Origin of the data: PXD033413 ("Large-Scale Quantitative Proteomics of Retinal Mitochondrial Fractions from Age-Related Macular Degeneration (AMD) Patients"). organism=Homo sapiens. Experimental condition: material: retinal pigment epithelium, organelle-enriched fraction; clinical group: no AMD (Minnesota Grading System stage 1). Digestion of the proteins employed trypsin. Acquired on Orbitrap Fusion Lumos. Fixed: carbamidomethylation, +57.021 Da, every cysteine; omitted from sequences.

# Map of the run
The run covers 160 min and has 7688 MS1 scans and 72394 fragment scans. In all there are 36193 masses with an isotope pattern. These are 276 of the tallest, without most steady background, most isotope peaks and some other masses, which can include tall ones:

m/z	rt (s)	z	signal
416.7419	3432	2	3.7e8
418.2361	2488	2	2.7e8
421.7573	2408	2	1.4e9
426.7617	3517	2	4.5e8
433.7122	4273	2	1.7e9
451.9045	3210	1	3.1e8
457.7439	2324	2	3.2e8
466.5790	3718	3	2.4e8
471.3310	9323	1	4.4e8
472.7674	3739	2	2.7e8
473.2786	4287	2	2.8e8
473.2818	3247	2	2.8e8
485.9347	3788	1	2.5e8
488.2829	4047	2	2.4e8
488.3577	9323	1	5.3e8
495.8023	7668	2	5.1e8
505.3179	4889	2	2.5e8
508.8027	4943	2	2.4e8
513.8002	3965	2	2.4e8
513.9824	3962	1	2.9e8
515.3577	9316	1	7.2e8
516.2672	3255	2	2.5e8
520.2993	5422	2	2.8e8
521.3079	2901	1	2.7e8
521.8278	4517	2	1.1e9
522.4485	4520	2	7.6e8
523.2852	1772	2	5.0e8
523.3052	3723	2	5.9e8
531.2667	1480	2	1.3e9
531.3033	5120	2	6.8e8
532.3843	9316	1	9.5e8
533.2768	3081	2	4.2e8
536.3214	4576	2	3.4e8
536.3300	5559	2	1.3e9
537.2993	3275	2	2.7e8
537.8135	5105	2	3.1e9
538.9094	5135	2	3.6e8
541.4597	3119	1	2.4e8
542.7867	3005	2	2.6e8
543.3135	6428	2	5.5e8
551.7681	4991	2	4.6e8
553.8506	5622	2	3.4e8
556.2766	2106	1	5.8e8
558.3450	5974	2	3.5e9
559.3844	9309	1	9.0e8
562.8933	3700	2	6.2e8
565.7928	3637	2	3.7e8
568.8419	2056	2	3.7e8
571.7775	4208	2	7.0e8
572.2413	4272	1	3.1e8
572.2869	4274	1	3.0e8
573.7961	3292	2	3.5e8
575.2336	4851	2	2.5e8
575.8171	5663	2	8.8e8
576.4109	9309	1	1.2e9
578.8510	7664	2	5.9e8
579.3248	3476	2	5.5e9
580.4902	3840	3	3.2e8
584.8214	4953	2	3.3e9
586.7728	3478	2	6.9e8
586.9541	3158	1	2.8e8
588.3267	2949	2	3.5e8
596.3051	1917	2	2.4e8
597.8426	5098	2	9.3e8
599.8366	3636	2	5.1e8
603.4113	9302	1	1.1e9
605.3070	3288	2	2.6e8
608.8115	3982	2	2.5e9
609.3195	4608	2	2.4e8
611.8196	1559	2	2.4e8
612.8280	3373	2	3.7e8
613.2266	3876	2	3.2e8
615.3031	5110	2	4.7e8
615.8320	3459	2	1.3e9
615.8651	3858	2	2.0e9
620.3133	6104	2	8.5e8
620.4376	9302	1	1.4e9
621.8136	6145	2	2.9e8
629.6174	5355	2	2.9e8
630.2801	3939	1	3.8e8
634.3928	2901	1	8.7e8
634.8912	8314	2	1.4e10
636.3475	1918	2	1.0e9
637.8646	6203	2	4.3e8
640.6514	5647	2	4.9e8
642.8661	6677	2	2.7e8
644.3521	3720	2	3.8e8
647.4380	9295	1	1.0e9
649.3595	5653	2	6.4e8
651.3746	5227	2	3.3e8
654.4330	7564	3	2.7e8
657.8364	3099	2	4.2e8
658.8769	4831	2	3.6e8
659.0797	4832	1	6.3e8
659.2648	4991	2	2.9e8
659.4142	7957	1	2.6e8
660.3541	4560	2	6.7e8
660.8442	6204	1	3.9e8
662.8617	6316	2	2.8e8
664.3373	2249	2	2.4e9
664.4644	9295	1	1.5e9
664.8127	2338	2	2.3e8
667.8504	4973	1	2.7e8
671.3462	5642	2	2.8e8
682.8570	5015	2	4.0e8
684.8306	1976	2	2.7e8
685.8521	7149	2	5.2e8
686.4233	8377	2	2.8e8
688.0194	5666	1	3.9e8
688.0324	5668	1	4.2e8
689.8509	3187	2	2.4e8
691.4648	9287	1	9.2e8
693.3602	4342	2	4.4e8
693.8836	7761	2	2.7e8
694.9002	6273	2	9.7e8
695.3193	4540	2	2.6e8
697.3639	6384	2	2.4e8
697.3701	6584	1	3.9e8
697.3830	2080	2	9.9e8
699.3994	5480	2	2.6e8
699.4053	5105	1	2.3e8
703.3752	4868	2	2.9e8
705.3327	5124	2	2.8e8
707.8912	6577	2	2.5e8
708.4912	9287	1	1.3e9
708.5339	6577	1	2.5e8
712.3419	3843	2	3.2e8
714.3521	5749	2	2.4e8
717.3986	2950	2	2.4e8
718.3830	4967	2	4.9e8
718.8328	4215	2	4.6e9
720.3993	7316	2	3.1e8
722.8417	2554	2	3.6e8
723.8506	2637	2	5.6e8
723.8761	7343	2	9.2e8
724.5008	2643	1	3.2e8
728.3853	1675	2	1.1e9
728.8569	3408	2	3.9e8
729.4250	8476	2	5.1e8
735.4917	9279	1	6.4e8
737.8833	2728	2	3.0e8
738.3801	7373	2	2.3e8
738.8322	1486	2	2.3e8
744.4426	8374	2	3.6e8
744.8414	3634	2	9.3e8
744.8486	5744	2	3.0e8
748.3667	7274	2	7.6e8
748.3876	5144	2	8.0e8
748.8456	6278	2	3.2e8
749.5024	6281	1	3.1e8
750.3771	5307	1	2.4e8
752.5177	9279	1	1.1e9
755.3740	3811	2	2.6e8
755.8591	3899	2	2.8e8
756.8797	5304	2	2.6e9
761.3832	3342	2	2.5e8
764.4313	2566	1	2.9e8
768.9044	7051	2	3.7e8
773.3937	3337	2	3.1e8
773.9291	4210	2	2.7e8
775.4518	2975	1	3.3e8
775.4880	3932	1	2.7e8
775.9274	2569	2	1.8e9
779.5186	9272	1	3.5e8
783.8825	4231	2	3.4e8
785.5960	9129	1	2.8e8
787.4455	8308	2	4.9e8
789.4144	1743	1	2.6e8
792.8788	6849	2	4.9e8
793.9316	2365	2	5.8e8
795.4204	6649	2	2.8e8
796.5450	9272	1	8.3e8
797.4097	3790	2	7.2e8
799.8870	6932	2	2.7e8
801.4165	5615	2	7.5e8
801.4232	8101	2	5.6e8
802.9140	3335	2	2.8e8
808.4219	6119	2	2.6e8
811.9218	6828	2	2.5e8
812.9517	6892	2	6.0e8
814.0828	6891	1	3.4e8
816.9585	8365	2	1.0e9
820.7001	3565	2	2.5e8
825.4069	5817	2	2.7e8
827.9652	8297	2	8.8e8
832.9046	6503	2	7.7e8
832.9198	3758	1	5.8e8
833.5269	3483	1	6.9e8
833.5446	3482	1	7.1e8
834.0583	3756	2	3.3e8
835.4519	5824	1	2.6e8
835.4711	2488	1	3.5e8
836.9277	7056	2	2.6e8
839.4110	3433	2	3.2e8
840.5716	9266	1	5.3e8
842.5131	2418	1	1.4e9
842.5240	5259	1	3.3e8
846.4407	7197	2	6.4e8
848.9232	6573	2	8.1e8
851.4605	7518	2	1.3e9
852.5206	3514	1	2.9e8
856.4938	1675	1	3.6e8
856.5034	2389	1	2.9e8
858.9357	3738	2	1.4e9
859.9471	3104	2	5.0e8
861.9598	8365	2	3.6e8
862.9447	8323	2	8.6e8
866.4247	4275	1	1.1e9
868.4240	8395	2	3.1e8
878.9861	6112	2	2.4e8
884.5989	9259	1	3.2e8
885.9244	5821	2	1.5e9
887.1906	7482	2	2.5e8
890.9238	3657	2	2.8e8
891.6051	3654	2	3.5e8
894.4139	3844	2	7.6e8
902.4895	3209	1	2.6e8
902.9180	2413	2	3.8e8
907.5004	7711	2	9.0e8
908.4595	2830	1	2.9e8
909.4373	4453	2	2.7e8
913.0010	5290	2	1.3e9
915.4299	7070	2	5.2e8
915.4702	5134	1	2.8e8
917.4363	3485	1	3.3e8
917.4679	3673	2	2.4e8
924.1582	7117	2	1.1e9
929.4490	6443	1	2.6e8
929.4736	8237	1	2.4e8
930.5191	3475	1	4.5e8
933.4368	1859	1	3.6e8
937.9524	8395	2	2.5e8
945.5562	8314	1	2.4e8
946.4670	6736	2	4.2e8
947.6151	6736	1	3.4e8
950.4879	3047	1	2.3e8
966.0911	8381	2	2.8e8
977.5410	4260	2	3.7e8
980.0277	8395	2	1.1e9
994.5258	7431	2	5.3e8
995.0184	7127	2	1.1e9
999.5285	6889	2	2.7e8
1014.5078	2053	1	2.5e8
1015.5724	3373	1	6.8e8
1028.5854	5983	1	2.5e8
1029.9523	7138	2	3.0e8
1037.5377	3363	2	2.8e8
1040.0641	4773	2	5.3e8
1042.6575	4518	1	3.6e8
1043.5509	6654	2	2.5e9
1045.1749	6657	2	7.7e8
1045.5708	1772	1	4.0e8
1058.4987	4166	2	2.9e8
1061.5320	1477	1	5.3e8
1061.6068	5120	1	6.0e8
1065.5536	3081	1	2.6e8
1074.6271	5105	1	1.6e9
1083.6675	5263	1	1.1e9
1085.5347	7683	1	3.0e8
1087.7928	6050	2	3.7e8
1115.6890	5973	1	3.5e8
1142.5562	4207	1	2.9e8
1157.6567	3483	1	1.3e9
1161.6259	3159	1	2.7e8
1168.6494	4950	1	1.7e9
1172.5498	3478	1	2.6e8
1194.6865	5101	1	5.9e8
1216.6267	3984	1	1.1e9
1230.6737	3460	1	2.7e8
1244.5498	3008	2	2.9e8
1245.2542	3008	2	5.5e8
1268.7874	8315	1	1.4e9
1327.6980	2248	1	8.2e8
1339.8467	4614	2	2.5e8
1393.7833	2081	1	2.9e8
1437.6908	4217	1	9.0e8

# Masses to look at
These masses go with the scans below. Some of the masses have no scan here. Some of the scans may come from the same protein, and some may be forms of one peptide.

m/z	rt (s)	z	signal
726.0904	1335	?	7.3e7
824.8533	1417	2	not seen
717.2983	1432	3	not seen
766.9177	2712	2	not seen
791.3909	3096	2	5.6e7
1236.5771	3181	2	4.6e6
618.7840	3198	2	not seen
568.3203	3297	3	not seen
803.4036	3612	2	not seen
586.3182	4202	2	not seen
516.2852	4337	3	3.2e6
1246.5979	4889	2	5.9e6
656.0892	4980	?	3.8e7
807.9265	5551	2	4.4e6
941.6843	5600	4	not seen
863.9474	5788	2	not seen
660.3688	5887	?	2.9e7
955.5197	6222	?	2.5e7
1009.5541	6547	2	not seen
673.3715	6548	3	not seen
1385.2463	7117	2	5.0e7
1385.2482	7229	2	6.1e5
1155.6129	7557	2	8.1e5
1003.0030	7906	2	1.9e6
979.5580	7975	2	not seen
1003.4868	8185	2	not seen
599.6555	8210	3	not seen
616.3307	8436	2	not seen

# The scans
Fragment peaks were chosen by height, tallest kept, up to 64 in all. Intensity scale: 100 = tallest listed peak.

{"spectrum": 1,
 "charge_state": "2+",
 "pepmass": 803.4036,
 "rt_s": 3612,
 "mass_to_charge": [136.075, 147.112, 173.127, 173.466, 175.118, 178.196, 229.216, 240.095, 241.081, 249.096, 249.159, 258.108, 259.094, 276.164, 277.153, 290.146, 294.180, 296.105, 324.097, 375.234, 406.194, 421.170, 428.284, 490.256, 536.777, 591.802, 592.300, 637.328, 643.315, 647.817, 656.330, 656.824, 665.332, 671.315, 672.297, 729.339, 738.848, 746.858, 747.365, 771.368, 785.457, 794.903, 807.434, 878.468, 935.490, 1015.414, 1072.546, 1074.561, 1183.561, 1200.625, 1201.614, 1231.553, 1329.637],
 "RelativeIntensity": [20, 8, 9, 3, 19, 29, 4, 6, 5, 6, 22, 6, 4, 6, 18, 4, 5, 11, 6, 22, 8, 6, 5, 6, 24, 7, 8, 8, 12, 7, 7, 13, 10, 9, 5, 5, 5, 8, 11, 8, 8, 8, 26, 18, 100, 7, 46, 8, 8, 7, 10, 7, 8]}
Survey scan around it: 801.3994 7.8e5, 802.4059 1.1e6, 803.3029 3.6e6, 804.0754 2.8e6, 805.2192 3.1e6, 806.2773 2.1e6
Assignment: LYQ(+0.98)QHGAGLFDVTR
ID confidence: almost certain
Other possibilities: none
Source protein: Tripeptidyl-peptidase 1 (TPP1, O14773)
Peak annotations: y(1) at 175.118, y(2) at 276.164, y(3) at 375.234, y(4) at 490.256, y(5) at 637.328, y(7) at 807.434, y(8) at 878.468, y(9) at 935.490, y(10) at 1072.546, y(10)^2 at 536.777, y(12) at 1329.637, y(12)^2 at 665.332, y(13)^2 at 746.858, b(2) at 277.153, b(3) at 406.194, b(5) at 671.315, b(11) at 1231.553, y(11)-H2O^2 at 591.802, y(11)-NH3^2 at 592.300, y(12)-H2O^2 at 656.330, b(12)-H2O^2 at 656.824, a(2) at 249.159, a(5) at 643.315, internal Q(+0.98)Q at 258.108, internal YQ(+0.98)Q at 421.170, Y immonium at 136.075, y(13)^2+i at 747.365

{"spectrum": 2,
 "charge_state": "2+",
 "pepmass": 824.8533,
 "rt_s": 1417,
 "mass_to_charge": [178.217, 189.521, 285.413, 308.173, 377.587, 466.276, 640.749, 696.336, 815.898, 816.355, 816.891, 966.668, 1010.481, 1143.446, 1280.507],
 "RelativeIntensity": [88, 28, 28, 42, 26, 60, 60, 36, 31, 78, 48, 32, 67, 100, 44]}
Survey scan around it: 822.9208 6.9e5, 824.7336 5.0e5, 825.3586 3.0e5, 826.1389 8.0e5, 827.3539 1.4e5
Assignment: TPGLHGDCDDDKYR
ID confidence: highly likely
Other possibilities: none
Source protein: Zinc finger protein-like 1 (ZFPL1, O95159)
Peak annotations: y(3) at 466.276, y(5) at 696.336, y(9) at 1143.446, y(10) at 1280.507, precursor-NH3^2 at 816.355, internal GLH at 308.173

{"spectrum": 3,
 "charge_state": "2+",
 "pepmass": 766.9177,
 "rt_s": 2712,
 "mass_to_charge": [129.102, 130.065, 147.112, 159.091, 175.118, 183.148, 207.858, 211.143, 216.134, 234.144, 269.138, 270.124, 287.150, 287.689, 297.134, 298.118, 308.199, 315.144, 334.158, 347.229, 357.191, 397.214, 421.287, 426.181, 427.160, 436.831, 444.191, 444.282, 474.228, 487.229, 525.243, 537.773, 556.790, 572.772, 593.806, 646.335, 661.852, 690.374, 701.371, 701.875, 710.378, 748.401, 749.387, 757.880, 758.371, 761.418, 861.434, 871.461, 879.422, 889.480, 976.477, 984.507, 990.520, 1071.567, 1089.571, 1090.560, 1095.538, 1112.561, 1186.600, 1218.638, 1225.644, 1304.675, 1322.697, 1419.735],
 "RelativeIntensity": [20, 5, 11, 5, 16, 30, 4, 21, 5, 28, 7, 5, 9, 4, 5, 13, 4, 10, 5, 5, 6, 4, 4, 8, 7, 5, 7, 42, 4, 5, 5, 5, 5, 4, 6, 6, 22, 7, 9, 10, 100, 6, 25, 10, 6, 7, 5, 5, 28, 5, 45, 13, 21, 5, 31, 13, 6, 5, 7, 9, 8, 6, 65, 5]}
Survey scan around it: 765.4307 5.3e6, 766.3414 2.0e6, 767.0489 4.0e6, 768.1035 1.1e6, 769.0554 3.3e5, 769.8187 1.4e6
Assignment: IPPLQAD(-18.01)KEDPISK
ID confidence: about even
Other possibilities: IPPLQADKED(-18.01)PISK, about even; IPPLQADKE(-18.01)DPISK, less likely
Source protein: Retinoid isomerohydrolase (RPE65, Q16518)
Peak annotations for the leading candidate: y(1) at 147.112, y(2) at 234.144, y(3) at 347.229, y(4) at 444.282, y(9) at 984.507, y(10) at 1112.561, y(10)^2 at 556.790, y(11) at 1225.644, y(12) at 1322.697, y(12)^2 at 661.852, y(13) at 1419.735, y(13)^2 at 710.378, b(2) at 211.143, b(3) at 308.199, b(4) at 421.287, b(10) at 1089.571, b(11) at 1186.600, b(11)^2 at 593.806, y(1)-H2O at 129.102, y(2)-H2O at 216.134, y(10)-NH3 at 1095.538, y(12)-H2O at 1304.675, y(13)-H2O^2 at 701.371, y(13)-NH3^2 at 701.875, b(10)-H2O at 1071.567, a(2) at 183.148

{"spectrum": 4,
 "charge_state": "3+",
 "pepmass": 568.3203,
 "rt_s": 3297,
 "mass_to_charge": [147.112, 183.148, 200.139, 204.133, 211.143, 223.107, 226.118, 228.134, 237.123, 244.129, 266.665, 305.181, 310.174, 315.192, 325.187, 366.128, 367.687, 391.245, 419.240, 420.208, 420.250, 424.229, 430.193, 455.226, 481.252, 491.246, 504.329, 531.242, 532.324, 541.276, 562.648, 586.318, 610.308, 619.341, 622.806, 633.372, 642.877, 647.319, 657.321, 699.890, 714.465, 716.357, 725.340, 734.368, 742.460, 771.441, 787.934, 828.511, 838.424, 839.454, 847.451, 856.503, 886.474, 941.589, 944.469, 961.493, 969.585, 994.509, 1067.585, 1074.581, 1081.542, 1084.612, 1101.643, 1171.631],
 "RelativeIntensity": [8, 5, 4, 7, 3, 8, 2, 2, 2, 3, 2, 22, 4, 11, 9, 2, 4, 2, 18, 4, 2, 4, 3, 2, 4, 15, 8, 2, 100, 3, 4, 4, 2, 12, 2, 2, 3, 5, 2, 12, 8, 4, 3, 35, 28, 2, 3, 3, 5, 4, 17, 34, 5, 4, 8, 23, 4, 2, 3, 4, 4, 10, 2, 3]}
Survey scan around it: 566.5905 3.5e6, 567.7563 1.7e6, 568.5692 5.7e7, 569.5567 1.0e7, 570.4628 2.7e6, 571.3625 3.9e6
Assignment: RYVLPLNIDKADTGK
ID confidence: almost certain
Other possibilities: none
Source protein: Retinoid isomerohydrolase (RPE65, Q16518)
Peak annotations: y(1) at 147.112, y(2) at 204.133, y(3) at 305.181, y(4) at 420.208, y(5) at 491.246, y(6) at 619.341, y(6)^2 at 310.174, y(7) at 734.368, y(7)^2 at 367.687, y(8) at 847.451, y(8)^2 at 424.229, y(9) at 961.493, y(9)^2 at 481.252, y(10) at 1074.581, y(11) at 1171.631, y(11)^2 at 586.318, b(3) at 419.240, b(4) at 532.324, b(4)^2 at 266.665, b(5)^2 at 315.192, b(6) at 742.460, b(7) at 856.503, b(8) at 969.585, b(9) at 1084.612, b(12)^2 at 699.890, y(5)-H2O^2 at 237.123, y(7)-H2O at 716.357, y(9)-NH3 at 944.469, b(9)-NH3 at 1067.585, b(11)-H2O^2 at 633.372, a(3) at 391.245, a(4) at 504.329, a(6) at 714.465, a(7) at 828.511, a(8) at 941.589, precursor-NH3^3 at 562.648, internal LP-CO at 183.148, internal KA at 200.139, internal LP at 211.143, internal LN at 228.134, internal DK at 244.129, internal PLN at 325.187, internal DKAD at 430.193

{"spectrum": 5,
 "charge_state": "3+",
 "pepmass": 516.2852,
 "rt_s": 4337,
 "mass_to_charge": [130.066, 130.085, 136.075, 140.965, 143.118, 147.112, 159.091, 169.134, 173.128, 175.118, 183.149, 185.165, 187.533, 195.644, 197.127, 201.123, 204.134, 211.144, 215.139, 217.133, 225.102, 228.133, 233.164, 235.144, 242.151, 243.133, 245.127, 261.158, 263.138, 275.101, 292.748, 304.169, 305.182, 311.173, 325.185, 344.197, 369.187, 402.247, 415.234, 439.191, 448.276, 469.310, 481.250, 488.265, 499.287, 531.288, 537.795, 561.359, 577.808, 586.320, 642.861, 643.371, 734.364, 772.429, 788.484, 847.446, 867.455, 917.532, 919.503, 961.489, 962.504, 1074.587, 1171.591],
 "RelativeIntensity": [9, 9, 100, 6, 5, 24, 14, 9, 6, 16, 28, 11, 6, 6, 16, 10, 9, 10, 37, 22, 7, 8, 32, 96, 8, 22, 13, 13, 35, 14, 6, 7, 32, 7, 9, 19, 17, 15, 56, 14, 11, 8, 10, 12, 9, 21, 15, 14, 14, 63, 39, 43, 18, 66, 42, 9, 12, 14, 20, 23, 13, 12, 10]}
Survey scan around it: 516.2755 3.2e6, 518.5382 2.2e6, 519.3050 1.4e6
Against scan 4, the neutral mass is about 156.11 Da lighter. Recurring here: that scan's y(2), y(3), y(7), y(8), y(9), y(9)^2, y(10) and y(11)^2. Shifted by that mass: that scan's b(3) to 263.138 (b(2) here).
Assignment: YVLPLNIDKADTGK
ID confidence: almost certain
Other possibilities: none
Source protein: Retinoid isomerohydrolase (RPE65, Q16518)
Peak annotations: y(1) at 147.112, y(2) at 204.134, y(3) at 305.182, y(7) at 734.364, y(8) at 847.446, y(9) at 961.489, y(9)^2 at 481.250, y(10) at 1074.587, y(10)^2 at 537.795, y(11)^2 at 586.320, y(12)^2 at 642.861, b(2) at 263.138, y(1)-NH3 at 130.085, y(11)-NH3^2 at 577.808, b(2)-H2O at 245.127, a(2) at 235.144, internal LP-CO at 183.149, internal LP at 211.144, internal LN at 228.133, internal PLN at 325.185, Y immonium at 136.075

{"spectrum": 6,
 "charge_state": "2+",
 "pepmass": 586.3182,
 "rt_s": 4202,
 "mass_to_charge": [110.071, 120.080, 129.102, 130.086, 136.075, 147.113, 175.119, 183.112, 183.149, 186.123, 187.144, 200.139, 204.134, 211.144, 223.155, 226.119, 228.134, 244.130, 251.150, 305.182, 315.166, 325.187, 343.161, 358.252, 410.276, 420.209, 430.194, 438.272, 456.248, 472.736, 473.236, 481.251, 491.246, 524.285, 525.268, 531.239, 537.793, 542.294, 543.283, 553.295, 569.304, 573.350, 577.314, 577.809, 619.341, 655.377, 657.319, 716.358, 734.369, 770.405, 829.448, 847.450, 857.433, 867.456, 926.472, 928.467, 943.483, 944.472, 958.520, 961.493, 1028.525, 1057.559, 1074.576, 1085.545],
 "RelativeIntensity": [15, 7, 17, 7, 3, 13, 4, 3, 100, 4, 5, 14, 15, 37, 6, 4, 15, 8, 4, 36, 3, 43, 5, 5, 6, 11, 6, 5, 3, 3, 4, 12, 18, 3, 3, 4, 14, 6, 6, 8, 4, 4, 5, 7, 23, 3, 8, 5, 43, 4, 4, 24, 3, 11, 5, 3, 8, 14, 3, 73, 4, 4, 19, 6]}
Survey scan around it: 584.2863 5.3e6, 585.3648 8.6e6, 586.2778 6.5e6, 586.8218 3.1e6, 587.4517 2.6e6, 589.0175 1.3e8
Compared with scan 5, this peptide measures about 375.21 Da lighter. Recurring here: scan 5's y(2), y(3), y(7), y(8), y(9), y(9)^2, y(10) and y(10)^2.
Assignment: PLNIDKADTGK
ID confidence: almost certain
Other possibilities: none
Source protein: Retinoid isomerohydrolase (RPE65, Q16518)
Peak annotations: y(1) at 147.113, y(2) at 204.134, y(3) at 305.182, y(4) at 420.209, y(5) at 491.246, y(6) at 619.341, y(7) at 734.369, y(8) at 847.450, y(9) at 961.493, y(9)^2 at 481.251, y(10) at 1074.576, y(10)^2 at 537.793, b(2) at 211.144, b(3) at 325.187, b(4) at 438.272, b(5) at 553.295, b(8) at 867.456, y(1)-H2O at 129.102, y(1)-NH3 at 130.086, y(2)-H2O at 186.123, y(5)-H2O at 473.236, y(7)-H2O at 716.358, y(8)-H2O at 829.448, y(9)-H2O at 943.483, y(9)-NH3 at 944.472, y(9)-NH3^2 at 472.736, y(10)-NH3 at 1057.559, a(2) at 183.149, a(4) at 410.276, precursor-H2O^2 at 577.314, precursor-NH3^2 at 577.809, internal KA at 200.139, internal LN at 228.134, internal DK at 244.130, internal DKA at 315.166, internal NID at 343.161, internal DKAD at 430.194, internal LNID at 456.248

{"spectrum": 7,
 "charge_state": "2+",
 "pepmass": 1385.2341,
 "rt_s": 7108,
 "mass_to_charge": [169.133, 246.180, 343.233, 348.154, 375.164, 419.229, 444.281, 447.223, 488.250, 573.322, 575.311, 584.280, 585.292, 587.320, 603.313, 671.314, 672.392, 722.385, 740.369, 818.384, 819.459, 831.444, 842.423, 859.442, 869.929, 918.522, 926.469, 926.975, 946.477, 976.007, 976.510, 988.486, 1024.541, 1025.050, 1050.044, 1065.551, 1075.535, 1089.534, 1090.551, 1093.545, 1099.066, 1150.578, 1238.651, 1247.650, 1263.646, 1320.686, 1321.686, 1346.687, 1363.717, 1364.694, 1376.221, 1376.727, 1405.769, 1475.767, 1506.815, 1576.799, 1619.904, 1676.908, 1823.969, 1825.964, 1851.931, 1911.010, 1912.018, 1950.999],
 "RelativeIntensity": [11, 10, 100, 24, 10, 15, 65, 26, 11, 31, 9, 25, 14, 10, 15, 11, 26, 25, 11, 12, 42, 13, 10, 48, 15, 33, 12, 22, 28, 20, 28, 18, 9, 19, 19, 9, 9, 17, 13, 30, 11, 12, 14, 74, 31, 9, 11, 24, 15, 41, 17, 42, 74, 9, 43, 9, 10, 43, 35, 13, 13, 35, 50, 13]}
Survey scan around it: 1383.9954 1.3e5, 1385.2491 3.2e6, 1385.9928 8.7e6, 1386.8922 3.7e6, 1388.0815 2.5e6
Assignment: FKPSYVHSFGLTPNYIVFVETPVK
ID confidence: almost certain
Other possibilities: none
Source protein: Retinoid isomerohydrolase (RPE65, Q16518)
Peak annotations: y(2) at 246.180, y(3) at 343.233, y(4) at 444.281, y(5) at 573.322, y(6) at 672.392, y(7) at 819.459, y(8) at 918.522, y(12) at 1405.769, y(13) at 1506.815, y(14) at 1619.904, y(15) at 1676.908, y(16) at 1823.969, y(17) at 1911.010, y(18)^2 at 1024.541, y(22)^2 at 1247.650, b(6) at 722.385, b(7) at 859.442, b(8) at 946.477, b(9) at 1093.545, b(10) at 1150.578, b(11) at 1263.646, b(12) at 1364.694, b(15)^2 at 869.929, b(16) at 1851.931, b(16)^2 at 926.469, b(17) at 1950.999, b(17)^2 at 976.007, b(19)^2 at 1099.066, y(19)-NH3^2 at 1065.551, y(22)-H2O^2 at 1238.651, b(7)-NH3 at 842.423, b(9)-H2O at 1075.535, b(12)-H2O at 1346.687, b(19)-NH3^2 at 1090.551, a(7) at 831.444, precursor-H2O^2 at 1376.221, precursor-NH3^2 at 1376.727, internal PSY at 348.154, internal PNY at 375.164, internal FGLT at 419.229, internal PSYV at 447.223, internal PNYI at 488.250, internal PSYVH at 584.280, internal PNYIV at 587.320, internal PSYVHS at 671.314, b(16)^2+i at 926.975, b(17)^2+i at 976.510, y(18)^2+i at 1025.050, y(17)+i at 1912.018

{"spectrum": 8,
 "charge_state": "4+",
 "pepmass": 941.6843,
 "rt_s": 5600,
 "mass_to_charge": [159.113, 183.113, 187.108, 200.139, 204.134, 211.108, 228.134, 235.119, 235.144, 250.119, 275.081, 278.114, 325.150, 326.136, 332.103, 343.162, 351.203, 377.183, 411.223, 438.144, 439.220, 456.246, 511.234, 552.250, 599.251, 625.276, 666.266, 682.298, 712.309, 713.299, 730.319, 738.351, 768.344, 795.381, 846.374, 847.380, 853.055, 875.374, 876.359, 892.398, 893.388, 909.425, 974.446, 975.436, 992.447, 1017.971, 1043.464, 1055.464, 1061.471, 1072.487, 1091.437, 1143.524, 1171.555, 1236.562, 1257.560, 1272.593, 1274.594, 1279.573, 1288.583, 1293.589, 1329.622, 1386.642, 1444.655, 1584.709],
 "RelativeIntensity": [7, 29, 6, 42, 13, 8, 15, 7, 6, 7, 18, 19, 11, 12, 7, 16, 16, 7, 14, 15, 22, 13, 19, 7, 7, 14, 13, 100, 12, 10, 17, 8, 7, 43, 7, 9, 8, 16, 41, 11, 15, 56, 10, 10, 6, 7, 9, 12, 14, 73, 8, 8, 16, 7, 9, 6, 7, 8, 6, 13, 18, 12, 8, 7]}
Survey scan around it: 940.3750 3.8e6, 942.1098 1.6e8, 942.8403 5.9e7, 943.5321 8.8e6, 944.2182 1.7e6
Assignment: QVDLCNYVSVNGATAHPHIENDGTVYNIGNCFGK
ID confidence: almost certain
Other possibilities: none
Source protein: Retinoid isomerohydrolase (RPE65, Q16518)
Peak annotations: y(2) at 204.134, y(3) at 351.203, y(4) at 511.234, y(5) at 625.276, y(6) at 682.298, y(7) at 795.381, y(8) at 909.425, y(9) at 1072.487, y(10) at 1171.555, y(11) at 1272.593, y(12) at 1329.622, y(13) at 1444.655, y(18)^2 at 1017.971, y(23)^2 at 1236.562, y(24)^2 at 1293.589, y(26)^2 at 1386.642, b(2) at 228.134, b(3) at 343.162, b(4) at 456.246, b(6) at 730.319, b(7) at 893.388, b(8) at 992.447, y(2)-NH3 at 187.108, y(8)-NH3 at 892.398, y(9)-NH3 at 1055.464, b(2)-NH3 at 211.108, b(3)-H2O at 325.150, b(3)-NH3 at 326.136, b(4)-NH3 at 439.220, b(5)-NH3 at 599.251, b(6)-H2O at 712.309, b(6)-NH3 at 713.299, b(7)-H2O at 875.374, b(7)-NH3 at 876.359, b(8)-H2O at 974.446, b(9)-H2O at 1061.471, b(11)-H2O at 1274.594, b(24)-NH3^2 at 1288.583, a(2) at 200.139, internal HP at 235.119, internal NY-CO at 250.119, internal CN at 275.081, internal NY at 278.114, internal GNC at 332.103, internal NYV at 377.183, internal CNY at 438.144

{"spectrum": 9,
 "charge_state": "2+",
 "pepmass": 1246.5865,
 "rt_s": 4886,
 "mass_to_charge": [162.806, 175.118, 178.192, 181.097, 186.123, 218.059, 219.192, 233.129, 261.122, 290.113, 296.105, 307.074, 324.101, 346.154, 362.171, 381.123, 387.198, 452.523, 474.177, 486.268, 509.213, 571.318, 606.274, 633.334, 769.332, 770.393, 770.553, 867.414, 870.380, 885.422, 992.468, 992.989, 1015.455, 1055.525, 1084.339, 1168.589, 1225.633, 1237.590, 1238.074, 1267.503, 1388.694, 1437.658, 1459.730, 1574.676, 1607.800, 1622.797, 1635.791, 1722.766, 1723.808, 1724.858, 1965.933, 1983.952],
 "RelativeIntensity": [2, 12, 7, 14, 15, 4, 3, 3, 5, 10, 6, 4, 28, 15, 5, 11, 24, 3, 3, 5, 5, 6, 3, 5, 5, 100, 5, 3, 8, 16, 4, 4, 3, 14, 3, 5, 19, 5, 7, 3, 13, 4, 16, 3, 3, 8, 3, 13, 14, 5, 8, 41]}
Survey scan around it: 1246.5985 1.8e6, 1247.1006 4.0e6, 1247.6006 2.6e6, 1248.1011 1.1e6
Assignment: YCGKPYTYAYGLGLN(+0.98)HFVPDR
ID confidence: almost certain
Other possibilities: none
Source protein: Retinoid isomerohydrolase (RPE65, Q16518)
Peak annotations: y(1) at 175.118, y(3) at 387.198, y(4) at 486.268, y(5) at 633.334, y(6) at 770.393, y(7) at 885.422, y(9) at 1055.525, y(11) at 1225.633, y(12) at 1388.694, y(13) at 1459.730, y(14) at 1622.797, y(17) at 1983.952, y(17)^2 at 992.468, b(2) at 324.101, b(3) at 381.123, b(4) at 509.213, b(5) at 606.274, b(6) at 769.332, b(7) at 870.380, b(12) at 1437.658, b(15) at 1722.766, y(7)-H2O at 867.414, y(17)-H2O at 1965.933, a(2) at 296.105, precursor-H2O^2 at 1237.590, precursor-NH3^2 at 1238.074, internal GK at 186.123, internal CG at 218.059, internal PY-CO at 233.129, internal PY at 261.122, internal CGK at 346.154, internal PYT at 362.171

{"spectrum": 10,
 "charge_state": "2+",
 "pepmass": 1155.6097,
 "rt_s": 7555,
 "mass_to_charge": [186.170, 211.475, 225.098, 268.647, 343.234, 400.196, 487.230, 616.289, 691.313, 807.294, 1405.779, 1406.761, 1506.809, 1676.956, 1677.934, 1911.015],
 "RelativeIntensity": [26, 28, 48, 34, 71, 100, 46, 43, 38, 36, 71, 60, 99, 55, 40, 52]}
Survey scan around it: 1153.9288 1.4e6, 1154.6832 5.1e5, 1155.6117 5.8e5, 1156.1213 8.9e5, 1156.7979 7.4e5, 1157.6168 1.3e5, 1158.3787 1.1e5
Compared with scan 7, the neutral mass is about 459.25 Da lighter. Shared peaks include scan 7's y(3), y(12), y(13) and y(17). Moved by the same mass: scan 7's b(7) to 400.196 (b(3) here), b(8) to 487.230 (b(4) here), b(10) to 691.313 (b(6) here).
Assignment: YVHSFGLTPNYIVFVETPVK
ID confidence: highly likely
Other possibilities: none
Source protein: Retinoid isomerohydrolase (RPE65, Q16518)
Peak annotations: y(3) at 343.234, y(12) at 1405.779, y(13) at 1506.809, y(15) at 1676.956, y(17) at 1911.015, b(3) at 400.196, b(4) at 487.230, b(6) at 691.313, b(5)-H2O at 616.289, internal HS at 225.098

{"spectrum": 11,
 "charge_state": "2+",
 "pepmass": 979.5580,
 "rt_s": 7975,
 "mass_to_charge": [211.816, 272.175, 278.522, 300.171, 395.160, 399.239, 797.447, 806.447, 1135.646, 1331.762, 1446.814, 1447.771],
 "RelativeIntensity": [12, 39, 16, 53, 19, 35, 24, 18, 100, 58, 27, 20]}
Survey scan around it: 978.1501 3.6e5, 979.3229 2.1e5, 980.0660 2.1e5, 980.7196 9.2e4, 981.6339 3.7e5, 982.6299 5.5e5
Assignment: WLVIDPVPAAVPTQVAGPK
ID confidence: highly likely
Other possibilities: none
Source protein: Coiled-coil and C2 domain-containing protein 1A (CC2D1A, Q6P1N0)
Peak annotations: y(8) at 797.447, y(12) at 1135.646, y(14) at 1331.762, y(15) at 1446.814, b(2) at 300.171, b(3) at 399.239, a(2) at 272.175

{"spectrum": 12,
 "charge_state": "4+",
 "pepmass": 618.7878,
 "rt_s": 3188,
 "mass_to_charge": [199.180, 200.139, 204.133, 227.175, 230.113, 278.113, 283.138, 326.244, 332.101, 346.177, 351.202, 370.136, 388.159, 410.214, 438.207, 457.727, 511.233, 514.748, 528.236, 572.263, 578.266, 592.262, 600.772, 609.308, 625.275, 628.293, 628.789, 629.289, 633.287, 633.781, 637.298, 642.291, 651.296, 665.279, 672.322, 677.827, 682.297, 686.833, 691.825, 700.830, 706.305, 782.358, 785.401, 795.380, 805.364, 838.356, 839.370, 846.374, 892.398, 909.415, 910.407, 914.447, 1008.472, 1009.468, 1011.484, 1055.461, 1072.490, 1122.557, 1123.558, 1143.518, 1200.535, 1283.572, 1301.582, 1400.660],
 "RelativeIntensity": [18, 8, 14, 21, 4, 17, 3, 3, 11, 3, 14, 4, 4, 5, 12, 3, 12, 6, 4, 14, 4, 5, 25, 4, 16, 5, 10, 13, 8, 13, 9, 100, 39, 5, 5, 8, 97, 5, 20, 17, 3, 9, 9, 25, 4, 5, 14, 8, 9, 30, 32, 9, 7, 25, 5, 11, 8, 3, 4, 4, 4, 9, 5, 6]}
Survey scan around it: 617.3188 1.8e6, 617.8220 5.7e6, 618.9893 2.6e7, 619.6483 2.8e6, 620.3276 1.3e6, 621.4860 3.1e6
Compared with scan 8, this peptide measures about 1291.59 Da lighter. Shared peaks include that scan's y(2), y(3), y(4), y(5), y(6), y(7), y(8) and y(9).
Assignment: GATAHPHIENDGTVYNIGNCFGK
ID confidence: almost certain
Other possibilities: none
Source protein: Retinoid isomerohydrolase (RPE65, Q16518)
Peak annotations: y(2) at 204.133, y(3) at 351.202, y(4) at 511.233, y(5) at 625.275, y(6) at 682.297, y(7) at 795.380, y(8) at 909.415, y(9) at 1072.490, b(3) at 230.113, b(5) at 438.207, b(7) at 672.322, b(8) at 785.401, b(9) at 914.447, b(9)^2 at 457.727, b(10)^2 at 514.748, b(11) at 1143.518, b(11)^2 at 572.263, b(12) at 1200.535, b(12)^2 at 600.772, b(13) at 1301.582, b(13)^2 at 651.296, b(14) at 1400.660, b(14)^2 at 700.830, b(15)^2 at 782.358, y(8)-NH3 at 892.398, y(9)-NH3 at 1055.461, y(9)-NH3^2 at 528.236, y(11)-NH3^2 at 628.293, b(4)-H2O at 283.138, b(12)-NH3^2 at 592.262, b(13)-H2O at 1283.572, b(13)-H2O^2 at 642.291, b(14)-H2O^2 at 691.825, a(5) at 410.214, internal YN at 278.113, internal GNC at 332.101

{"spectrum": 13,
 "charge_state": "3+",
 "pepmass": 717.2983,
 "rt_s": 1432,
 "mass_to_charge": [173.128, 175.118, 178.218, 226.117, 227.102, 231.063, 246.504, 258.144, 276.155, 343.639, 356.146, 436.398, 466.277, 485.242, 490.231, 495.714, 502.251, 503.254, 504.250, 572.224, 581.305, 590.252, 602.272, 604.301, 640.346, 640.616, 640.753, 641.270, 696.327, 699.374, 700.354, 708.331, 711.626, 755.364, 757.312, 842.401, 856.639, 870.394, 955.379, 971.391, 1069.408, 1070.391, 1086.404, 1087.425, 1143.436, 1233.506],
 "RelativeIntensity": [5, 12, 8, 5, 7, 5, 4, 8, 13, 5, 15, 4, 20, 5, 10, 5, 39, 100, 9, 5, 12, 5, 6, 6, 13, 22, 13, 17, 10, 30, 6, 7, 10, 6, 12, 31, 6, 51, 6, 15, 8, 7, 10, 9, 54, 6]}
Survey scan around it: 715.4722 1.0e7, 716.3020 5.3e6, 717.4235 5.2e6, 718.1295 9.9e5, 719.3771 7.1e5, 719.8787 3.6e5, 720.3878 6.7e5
Relative to scan 2, this peptide measures about 501.18 Da heavier. Recurring here: scan 2's y(3), y(5) and y(9).
Assignment: DDDRTPGLHGDCDDDKYR
ID confidence: almost certain
Other possibilities: none
Source protein: Zinc finger protein-like 1 (ZFPL1, O95159)
Peak annotations: y(1) at 175.118, y(3) at 466.277, y(4) at 581.305, y(5) at 696.327, y(7) at 971.391, y(8) at 1086.404, y(9) at 1143.436, y(9)^2 at 572.224, y(10)^2 at 640.753, y(15)^3 at 602.272, y(16)^3 at 640.616, b(2) at 231.063, b(7) at 757.312, b(8) at 870.394, b(11)^2 at 590.252, y(8)-NH3 at 1069.408, b(9)-NH3^2 at 495.714, a(8) at 842.401, precursor-NH3^3 at 711.626

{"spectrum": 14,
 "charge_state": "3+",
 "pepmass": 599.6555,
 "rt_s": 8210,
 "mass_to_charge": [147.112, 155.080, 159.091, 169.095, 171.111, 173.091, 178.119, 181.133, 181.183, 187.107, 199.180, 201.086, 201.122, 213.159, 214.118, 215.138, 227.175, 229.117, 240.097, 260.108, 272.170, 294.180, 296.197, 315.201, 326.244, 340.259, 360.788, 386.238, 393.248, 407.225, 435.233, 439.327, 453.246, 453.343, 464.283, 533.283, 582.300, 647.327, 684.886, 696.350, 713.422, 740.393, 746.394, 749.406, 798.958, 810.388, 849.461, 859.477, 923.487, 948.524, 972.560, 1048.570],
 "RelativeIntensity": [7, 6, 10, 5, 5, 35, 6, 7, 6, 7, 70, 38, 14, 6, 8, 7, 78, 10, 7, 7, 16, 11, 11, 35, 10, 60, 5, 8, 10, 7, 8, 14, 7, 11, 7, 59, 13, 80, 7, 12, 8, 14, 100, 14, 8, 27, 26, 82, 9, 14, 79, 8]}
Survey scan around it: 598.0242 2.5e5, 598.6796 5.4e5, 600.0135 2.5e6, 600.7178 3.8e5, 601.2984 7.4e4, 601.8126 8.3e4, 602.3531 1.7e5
Assignment: AEVEIN(-17.03)IPVTFHGLFK
ID confidence: more likely than not
Other possibilities: none
Source protein: Retinoid isomerohydrolase (RPE65, Q16518), if the peptide is right
Peak annotations: y(1) at 147.112, y(2) at 294.180, y(4) at 464.283, y(7) at 849.461, y(8) at 948.524, y(12)^2 at 684.886, y(13)^2 at 749.406, b(2) at 201.086, y(13)-H2O^2 at 740.393, a(2) at 173.091

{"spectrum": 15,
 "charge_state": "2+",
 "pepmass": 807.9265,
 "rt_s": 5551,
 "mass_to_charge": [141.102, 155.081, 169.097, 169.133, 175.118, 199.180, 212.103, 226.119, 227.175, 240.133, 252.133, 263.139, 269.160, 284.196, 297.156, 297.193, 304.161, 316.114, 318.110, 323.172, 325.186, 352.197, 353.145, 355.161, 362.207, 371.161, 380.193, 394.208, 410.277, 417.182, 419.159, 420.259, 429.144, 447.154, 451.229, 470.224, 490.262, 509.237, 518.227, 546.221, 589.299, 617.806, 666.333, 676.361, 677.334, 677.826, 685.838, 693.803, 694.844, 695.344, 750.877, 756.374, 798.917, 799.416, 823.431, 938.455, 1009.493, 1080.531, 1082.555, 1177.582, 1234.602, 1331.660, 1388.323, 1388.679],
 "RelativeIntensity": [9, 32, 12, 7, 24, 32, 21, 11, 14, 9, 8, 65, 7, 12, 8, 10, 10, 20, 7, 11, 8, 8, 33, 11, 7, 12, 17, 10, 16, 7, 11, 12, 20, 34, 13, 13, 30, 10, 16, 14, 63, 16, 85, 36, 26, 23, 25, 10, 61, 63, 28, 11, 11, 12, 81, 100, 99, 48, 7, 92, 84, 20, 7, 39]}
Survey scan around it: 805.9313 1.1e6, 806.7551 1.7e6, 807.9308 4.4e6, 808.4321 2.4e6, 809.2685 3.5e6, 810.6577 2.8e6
Assignment: LLGPGPAADFSVSVER
ID confidence: almost certain
Other possibilities: none
Source protein: Alpha-N-acetylglucosaminidase (NAGLU, P54802)
Peak annotations: y(1) at 175.118, y(2) at 304.161, y(4) at 490.262, y(6) at 676.361, y(7) at 823.431, y(8) at 938.455, y(9) at 1009.493, y(10) at 1080.531, y(11) at 1177.582, y(11)^2 at 589.299, y(12) at 1234.602, y(12)^2 at 617.806, y(13) at 1331.660, y(13)^2 at 666.333, y(14) at 1388.679, y(14)^2 at 694.844, b(2) at 227.175, b(3) at 284.196, y(14)-H2O^2 at 685.838, b(5)-H2O at 420.259, a(2) at 199.180, precursor-H2O^2 at 798.917, precursor-NH3^2 at 799.416, internal PA-CO at 141.102, internal GP at 155.081, internal PA at 169.097, internal GPG at 212.103, internal GPA at 226.119, internal PAA at 240.133, internal PGP at 252.133, internal GPAA at 297.156, internal PGPA at 323.172, internal LGPG at 325.186, internal PAAD at 355.161, internal PGPAA at 394.208, internal PGPAAD at 509.237, y(14)^2+i at 695.344

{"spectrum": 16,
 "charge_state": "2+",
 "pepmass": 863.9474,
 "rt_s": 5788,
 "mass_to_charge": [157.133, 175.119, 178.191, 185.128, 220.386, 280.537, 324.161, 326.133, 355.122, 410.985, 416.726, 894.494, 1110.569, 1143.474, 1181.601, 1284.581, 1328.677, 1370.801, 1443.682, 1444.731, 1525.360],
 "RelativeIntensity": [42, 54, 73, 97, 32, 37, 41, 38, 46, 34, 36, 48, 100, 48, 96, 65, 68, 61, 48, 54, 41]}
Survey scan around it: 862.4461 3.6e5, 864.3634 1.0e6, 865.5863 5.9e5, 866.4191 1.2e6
Assignment: no peptide assigned

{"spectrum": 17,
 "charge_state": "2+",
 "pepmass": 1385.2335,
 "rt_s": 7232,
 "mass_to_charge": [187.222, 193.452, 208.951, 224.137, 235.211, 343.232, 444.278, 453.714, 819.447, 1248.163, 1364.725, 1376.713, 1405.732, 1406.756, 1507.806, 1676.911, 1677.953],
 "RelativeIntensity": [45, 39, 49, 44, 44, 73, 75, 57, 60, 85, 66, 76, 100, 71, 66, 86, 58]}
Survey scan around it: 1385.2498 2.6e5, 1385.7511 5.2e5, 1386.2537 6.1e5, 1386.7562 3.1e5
Same precursor as scan 7, but 2 min later. Shared peaks include that scan's y(3), y(4), y(7) and y(15).
Assignment: FKPSYVHSFGLTPNYIVFVETPVK
ID confidence: about even
Other possibilities: none
Source protein: Retinoid isomerohydrolase (RPE65, Q16518), if the peptide is right
Peak annotations: y(3) at 343.232, y(4) at 444.278, y(7) at 819.447, y(15) at 1676.911, precursor-NH3^2 at 1376.713

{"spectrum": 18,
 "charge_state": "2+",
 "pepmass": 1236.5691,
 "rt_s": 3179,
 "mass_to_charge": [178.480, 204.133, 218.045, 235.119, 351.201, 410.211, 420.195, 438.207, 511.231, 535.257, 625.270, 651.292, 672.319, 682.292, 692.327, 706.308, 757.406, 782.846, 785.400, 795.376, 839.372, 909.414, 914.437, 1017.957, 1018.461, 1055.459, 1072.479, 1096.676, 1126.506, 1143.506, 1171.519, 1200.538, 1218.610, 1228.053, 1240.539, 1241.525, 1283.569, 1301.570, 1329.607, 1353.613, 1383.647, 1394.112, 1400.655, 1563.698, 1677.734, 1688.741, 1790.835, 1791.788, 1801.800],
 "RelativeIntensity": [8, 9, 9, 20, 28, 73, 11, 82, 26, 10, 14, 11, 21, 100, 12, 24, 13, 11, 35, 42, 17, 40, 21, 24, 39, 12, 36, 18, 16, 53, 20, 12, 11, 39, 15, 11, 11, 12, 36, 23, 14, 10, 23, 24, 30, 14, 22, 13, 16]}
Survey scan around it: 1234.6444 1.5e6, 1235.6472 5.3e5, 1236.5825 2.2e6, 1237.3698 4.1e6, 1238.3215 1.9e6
The same neutral mass as scan 12, at another charge and at about the same time. The peaks in common include scan 12's y(2), y(3), y(4), y(5), y(6), y(7), y(8) and y(9).
Assignment: GATAHPHIENDGTVYNIGNCFGK
ID confidence: almost certain
Other possibilities: none
Source protein: Retinoid isomerohydrolase (RPE65, Q16518)
Peak annotations: y(2) at 204.133, y(3) at 351.201, y(4) at 511.231, y(5) at 625.270, y(6) at 682.292, y(7) at 795.376, y(8) at 909.414, y(9) at 1072.479, y(12) at 1329.607, y(18)^2 at 1017.957, b(5) at 438.207, b(6) at 535.257, b(7) at 672.319, b(8) at 785.400, b(9) at 914.437, b(11) at 1143.506, b(12) at 1200.538, b(13) at 1301.570, b(13)^2 at 651.292, b(14) at 1400.655, b(15) at 1563.698, b(16) at 1677.734, b(16)^2 at 839.372, b(17) at 1790.835, y(9)-NH3 at 1055.459, b(5)-H2O at 420.195, b(11)-NH3 at 1126.506, b(13)-H2O at 1283.569, b(14)-NH3^2 at 692.327, a(5) at 410.211, a(8) at 757.406, precursor-NH3^2 at 1228.053, internal HP at 235.119, internal PHIEND at 706.308, y(18)^2+i at 1018.461

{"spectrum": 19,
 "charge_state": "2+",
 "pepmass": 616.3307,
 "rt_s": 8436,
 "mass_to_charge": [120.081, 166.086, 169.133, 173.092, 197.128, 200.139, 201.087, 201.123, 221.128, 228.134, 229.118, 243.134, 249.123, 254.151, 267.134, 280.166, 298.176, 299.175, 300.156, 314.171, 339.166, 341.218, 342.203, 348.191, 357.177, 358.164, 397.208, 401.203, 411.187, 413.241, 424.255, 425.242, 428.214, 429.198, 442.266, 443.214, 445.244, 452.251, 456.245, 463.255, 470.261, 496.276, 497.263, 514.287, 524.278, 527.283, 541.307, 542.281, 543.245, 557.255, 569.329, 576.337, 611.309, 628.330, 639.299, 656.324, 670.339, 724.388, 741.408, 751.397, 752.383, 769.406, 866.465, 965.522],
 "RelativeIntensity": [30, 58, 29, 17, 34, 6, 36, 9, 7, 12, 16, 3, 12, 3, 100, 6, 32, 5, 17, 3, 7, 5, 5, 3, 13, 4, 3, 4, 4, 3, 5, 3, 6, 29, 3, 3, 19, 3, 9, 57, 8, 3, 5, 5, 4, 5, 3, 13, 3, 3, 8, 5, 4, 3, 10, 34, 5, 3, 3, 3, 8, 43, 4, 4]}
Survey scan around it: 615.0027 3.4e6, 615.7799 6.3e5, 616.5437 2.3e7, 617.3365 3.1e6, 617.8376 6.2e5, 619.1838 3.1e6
Assignment: AEVEINIPVTF
ID confidence: almost certain
Other possibilities: none
Source protein: Retinoid isomerohydrolase (RPE65, Q16518)
Peak annotations: y(1) at 166.086, y(2) at 267.134, y(4) at 463.255, y(5) at 576.337, b(2) at 201.087, b(3) at 300.156, b(4) at 429.198, b(5) at 542.281, b(6) at 656.324, b(7) at 769.406, b(8) at 866.465, b(9) at 965.522, y(2)-H2O at 249.123, y(3)-H2O at 348.191, y(4)-H2O at 445.244, b(4)-H2O at 411.187, b(6)-NH3 at 639.299, b(7)-H2O at 751.397, b(7)-NH3 at 752.383, a(2) at 173.092, a(4) at 401.203, a(5) at 514.287, a(6) at 628.330, a(7) at 741.408, internal PV-CO at 169.133, internal PV at 197.128, internal IN-CO at 200.139, internal VT at 201.123, internal IN at 228.134, internal EV at 229.118, internal EI at 243.134, internal PVT-H2O at 280.166, internal PVT at 298.176, internal EIN-H2O at 339.166, internal INI at 341.218, internal VEI at 342.203, internal EIN at 357.177, internal NIPV at 424.255, internal VEIN at 456.245, internal EINI at 470.261, F immonium at 120.081

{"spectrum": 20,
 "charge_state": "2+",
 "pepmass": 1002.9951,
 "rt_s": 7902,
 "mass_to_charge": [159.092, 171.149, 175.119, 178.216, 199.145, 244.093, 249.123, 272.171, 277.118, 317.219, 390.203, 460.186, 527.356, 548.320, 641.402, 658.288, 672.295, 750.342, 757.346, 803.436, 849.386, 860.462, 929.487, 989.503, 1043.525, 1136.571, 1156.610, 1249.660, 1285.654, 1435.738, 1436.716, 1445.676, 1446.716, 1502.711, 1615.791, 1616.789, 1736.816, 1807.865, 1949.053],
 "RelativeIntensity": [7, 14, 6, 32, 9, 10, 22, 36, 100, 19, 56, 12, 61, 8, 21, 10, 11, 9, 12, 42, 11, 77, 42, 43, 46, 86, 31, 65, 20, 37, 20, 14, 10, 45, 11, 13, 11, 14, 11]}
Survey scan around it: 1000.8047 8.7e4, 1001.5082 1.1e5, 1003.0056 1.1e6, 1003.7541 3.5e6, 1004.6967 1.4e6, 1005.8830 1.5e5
Assignment: FELLGCELNGCANPLGLK
ID confidence: almost certain
Other possibilities: none
Source protein: Lactadherin (MFGE8, Q08431)
Peak annotations: y(3) at 317.219, y(5) at 527.356, y(6) at 641.402, y(9) at 929.487, y(10) at 1043.525, y(11) at 1156.610, y(12) at 1285.654, y(13) at 1445.676, y(14) at 1502.711, y(15) at 1615.791, b(2) at 277.118, b(3) at 390.203, b(7) at 849.386, a(2) at 249.123, internal LGCE at 460.186, y(15)+i at 1616.789
Probably mixed in: VVAGDEWLFEGPGTYIPR [z=2] - y(1) at 175.119, b(2) at 199.145, y(2) at 272.171, y(4) at 548.320, b(7) at 757.346, y(7) at 803.436, y(8) at 860.462, y(9) at 989.503, y(10) at 1136.571, y(11) at 1249.660, y(12) at 1435.738, y(16) at 1807.865

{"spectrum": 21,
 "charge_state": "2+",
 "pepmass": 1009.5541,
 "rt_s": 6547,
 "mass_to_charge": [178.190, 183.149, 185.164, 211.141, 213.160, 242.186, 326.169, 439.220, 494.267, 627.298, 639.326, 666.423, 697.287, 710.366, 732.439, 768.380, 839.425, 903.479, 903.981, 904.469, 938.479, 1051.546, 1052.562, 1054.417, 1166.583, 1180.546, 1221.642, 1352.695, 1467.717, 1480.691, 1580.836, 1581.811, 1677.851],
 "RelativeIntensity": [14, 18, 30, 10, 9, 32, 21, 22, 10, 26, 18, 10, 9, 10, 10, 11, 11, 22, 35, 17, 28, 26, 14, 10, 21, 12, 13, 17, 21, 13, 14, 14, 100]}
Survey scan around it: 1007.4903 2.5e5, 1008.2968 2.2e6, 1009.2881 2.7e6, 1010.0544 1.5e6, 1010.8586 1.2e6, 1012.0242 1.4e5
Assignment: VLKPLDSVDLGLETVYEK
ID confidence: almost certain
Other possibilities: none
Source protein: Mitochondrial ubiquitin ligase activator of NFKB 1 (MUL1, Q969V5)
Peak annotations: y(3) at 439.220, y(5) at 639.326, y(6) at 768.380, y(8) at 938.479, y(10) at 1166.583, y(12) at 1352.695, y(13) at 1467.717, y(14) at 1580.836, y(15) at 1677.851, y(15)^2 at 839.425, y(16)^2 at 903.479, b(2) at 213.160, b(6) at 666.423, a(2) at 185.164, internal LK at 242.186, internal PLD at 326.169, internal PLDSVD at 627.298, y(16)^2+i at 903.981

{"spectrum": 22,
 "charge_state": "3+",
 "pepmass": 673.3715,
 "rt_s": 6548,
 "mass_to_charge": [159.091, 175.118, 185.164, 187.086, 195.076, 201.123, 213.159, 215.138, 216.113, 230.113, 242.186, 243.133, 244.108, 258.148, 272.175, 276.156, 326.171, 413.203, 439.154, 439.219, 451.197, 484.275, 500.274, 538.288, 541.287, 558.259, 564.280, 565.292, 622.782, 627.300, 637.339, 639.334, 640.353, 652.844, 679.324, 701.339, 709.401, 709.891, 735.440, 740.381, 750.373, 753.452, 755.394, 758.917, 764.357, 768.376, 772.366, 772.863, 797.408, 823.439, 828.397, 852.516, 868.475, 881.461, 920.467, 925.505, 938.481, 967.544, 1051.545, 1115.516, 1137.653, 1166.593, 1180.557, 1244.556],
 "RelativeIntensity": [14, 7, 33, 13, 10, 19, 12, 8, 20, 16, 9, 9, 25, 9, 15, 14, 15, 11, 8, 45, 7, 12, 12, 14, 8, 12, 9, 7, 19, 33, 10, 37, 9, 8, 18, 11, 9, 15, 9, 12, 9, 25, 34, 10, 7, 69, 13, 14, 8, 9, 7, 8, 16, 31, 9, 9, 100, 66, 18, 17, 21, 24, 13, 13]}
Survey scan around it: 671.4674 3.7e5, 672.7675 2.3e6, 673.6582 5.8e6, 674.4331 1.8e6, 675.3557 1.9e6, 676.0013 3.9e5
The same neutral mass as scan 21, at another charge and at about the same time. Shared peaks include scan 21's b(2), y(3), y(5), y(6), y(8) and y(10).
Assignment: VLKPLDSVDLGLETVYEK
ID confidence: almost certain
Other possibilities: none
Source protein: Mitochondrial ubiquitin ligase activator of NFKB 1 (MUL1, Q969V5)
Peak annotations: y(2) at 276.156, y(3) at 439.219, y(4) at 538.288, y(5) at 639.334, y(6) at 768.376, y(7) at 881.461, y(8) at 938.481, y(10) at 1166.593, y(17)^3 at 640.353, b(2) at 213.159, b(7) at 753.452, b(8) at 852.516, b(9) at 967.544, b(9)^2 at 484.275, b(11) at 1137.653, y(2)-H2O at 258.148, y(6)-H2O at 750.373, y(8)-H2O at 920.467, b(7)-H2O at 735.440, a(2) at 185.164, internal TV at 201.123, internal LE-CO at 215.138, internal LK at 242.186, internal LE at 243.133, internal PLD at 326.171, internal PLDS at 413.203, internal PLDSVD at 627.300
Probably mixed in: GWTQWIEGDELHLEM(+15.99)R [z=3] - y(1) at 175.118, b(2) at 244.108, y(3) at 451.197, y(4) at 564.280, y(5) at 701.339, y(9) at 1115.516, y(10) at 1244.556

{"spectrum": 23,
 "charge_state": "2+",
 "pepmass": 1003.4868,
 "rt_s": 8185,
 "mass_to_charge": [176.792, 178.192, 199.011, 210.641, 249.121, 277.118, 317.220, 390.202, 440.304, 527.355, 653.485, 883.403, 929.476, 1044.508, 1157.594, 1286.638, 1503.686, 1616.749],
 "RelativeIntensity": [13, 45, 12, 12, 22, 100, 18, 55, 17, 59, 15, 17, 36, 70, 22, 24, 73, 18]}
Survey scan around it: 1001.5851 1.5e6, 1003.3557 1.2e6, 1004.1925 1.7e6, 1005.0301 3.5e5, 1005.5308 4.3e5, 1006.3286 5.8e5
Against scan 20, the neutral mass is about 0.98 Da heavier. The peaks in common include scan 20's b(2), b(3), y(3), y(5) and y(9). Shifted by that mass: that scan's y(10) to 1044.508, y(11) to 1157.594, y(12) to 1286.638, y(14) to 1503.686, y(15) to 1616.749.
Assignment: FELLGCELN(+0.98)GCANPLGLK
ID confidence: almost certain
Other possibilities: none
Source protein: Lactadherin (MFGE8, Q08431)
Peak annotations: y(3) at 317.220, y(5) at 527.355, y(9) at 929.476, y(10) at 1044.508, y(11) at 1157.594, y(12) at 1286.638, y(14) at 1503.686, y(15) at 1616.749, b(2) at 277.118, b(3) at 390.202, a(2) at 249.121

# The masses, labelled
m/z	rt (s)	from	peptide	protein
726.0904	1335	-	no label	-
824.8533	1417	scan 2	TPGLHGDCDDDKYR	ZFPL1
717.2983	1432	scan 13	DDDRTPGLHGDCDDDKYR	ZFPL1
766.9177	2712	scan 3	IPPLQAD(-18.01)KEDPISK (site uncertain)	RPE65
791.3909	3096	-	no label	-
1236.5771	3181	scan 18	GATAHPHIENDGTVYNIGNCFGK	RPE65
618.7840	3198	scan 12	GATAHPHIENDGTVYNIGNCFGK	RPE65
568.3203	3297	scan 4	RYVLPLNIDKADTGK	RPE65
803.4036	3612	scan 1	LYQ(+0.98)QHGAGLFDVTR	TPP1
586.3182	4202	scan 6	PLNIDKADTGK	RPE65
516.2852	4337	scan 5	YVLPLNIDKADTGK	RPE65
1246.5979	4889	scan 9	YCGKPYTYAYGLGLN(+0.98)HFVPDR	RPE65
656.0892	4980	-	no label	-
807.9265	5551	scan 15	LLGPGPAADFSVSVER	NAGLU
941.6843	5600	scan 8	QVDLCNYVSVNGATAHPHIENDGTVYNIGNCFGK	RPE65
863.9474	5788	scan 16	no label	-
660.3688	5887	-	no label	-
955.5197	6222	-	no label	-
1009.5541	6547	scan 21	VLKPLDSVDLGLETVYEK	MUL1
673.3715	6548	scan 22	VLKPLDSVDLGLETVYEK	MUL1
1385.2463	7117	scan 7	FKPSYVHSFGLTPNYIVFVETPVK	RPE65
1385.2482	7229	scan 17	FKPSYVHSFGLTPNYIVFVETPVK (uncertain)	RPE65, if the peptide is right
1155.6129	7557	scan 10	YVHSFGLTPNYIVFVETPVK	RPE65
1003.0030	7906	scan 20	FELLGCELNGCANPLGLK	MFGE8
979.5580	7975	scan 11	WLVIDPVPAAVPTQVAGPK	CC2D1A
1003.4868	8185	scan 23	FELLGCELN(+0.98)GCANPLGLK	MFGE8
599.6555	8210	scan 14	AEVEIN(-17.03)IPVTFHGLFK (uncertain)	RPE65, if the peptide is right
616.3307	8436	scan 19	AEVEINIPVTF	RPE65

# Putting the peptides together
- Scans 2 and 13: 2 peptides of Zinc finger protein-like 1 (ZFPL1, O95159). These scans cover residues 219-236 of its 310 residues.
- Scans 3, 4, 5, 6, 7, 8, 9, 10, 12, 18 and 19: 10 peptides of Retinoid isomerohydrolase (RPE65, Q16518). These scans cover residues 165-198, 209-222, 235-258, 367-381, 426-446 and 516-526 of its 533 residues. Scans 14 and 17 may belong here too.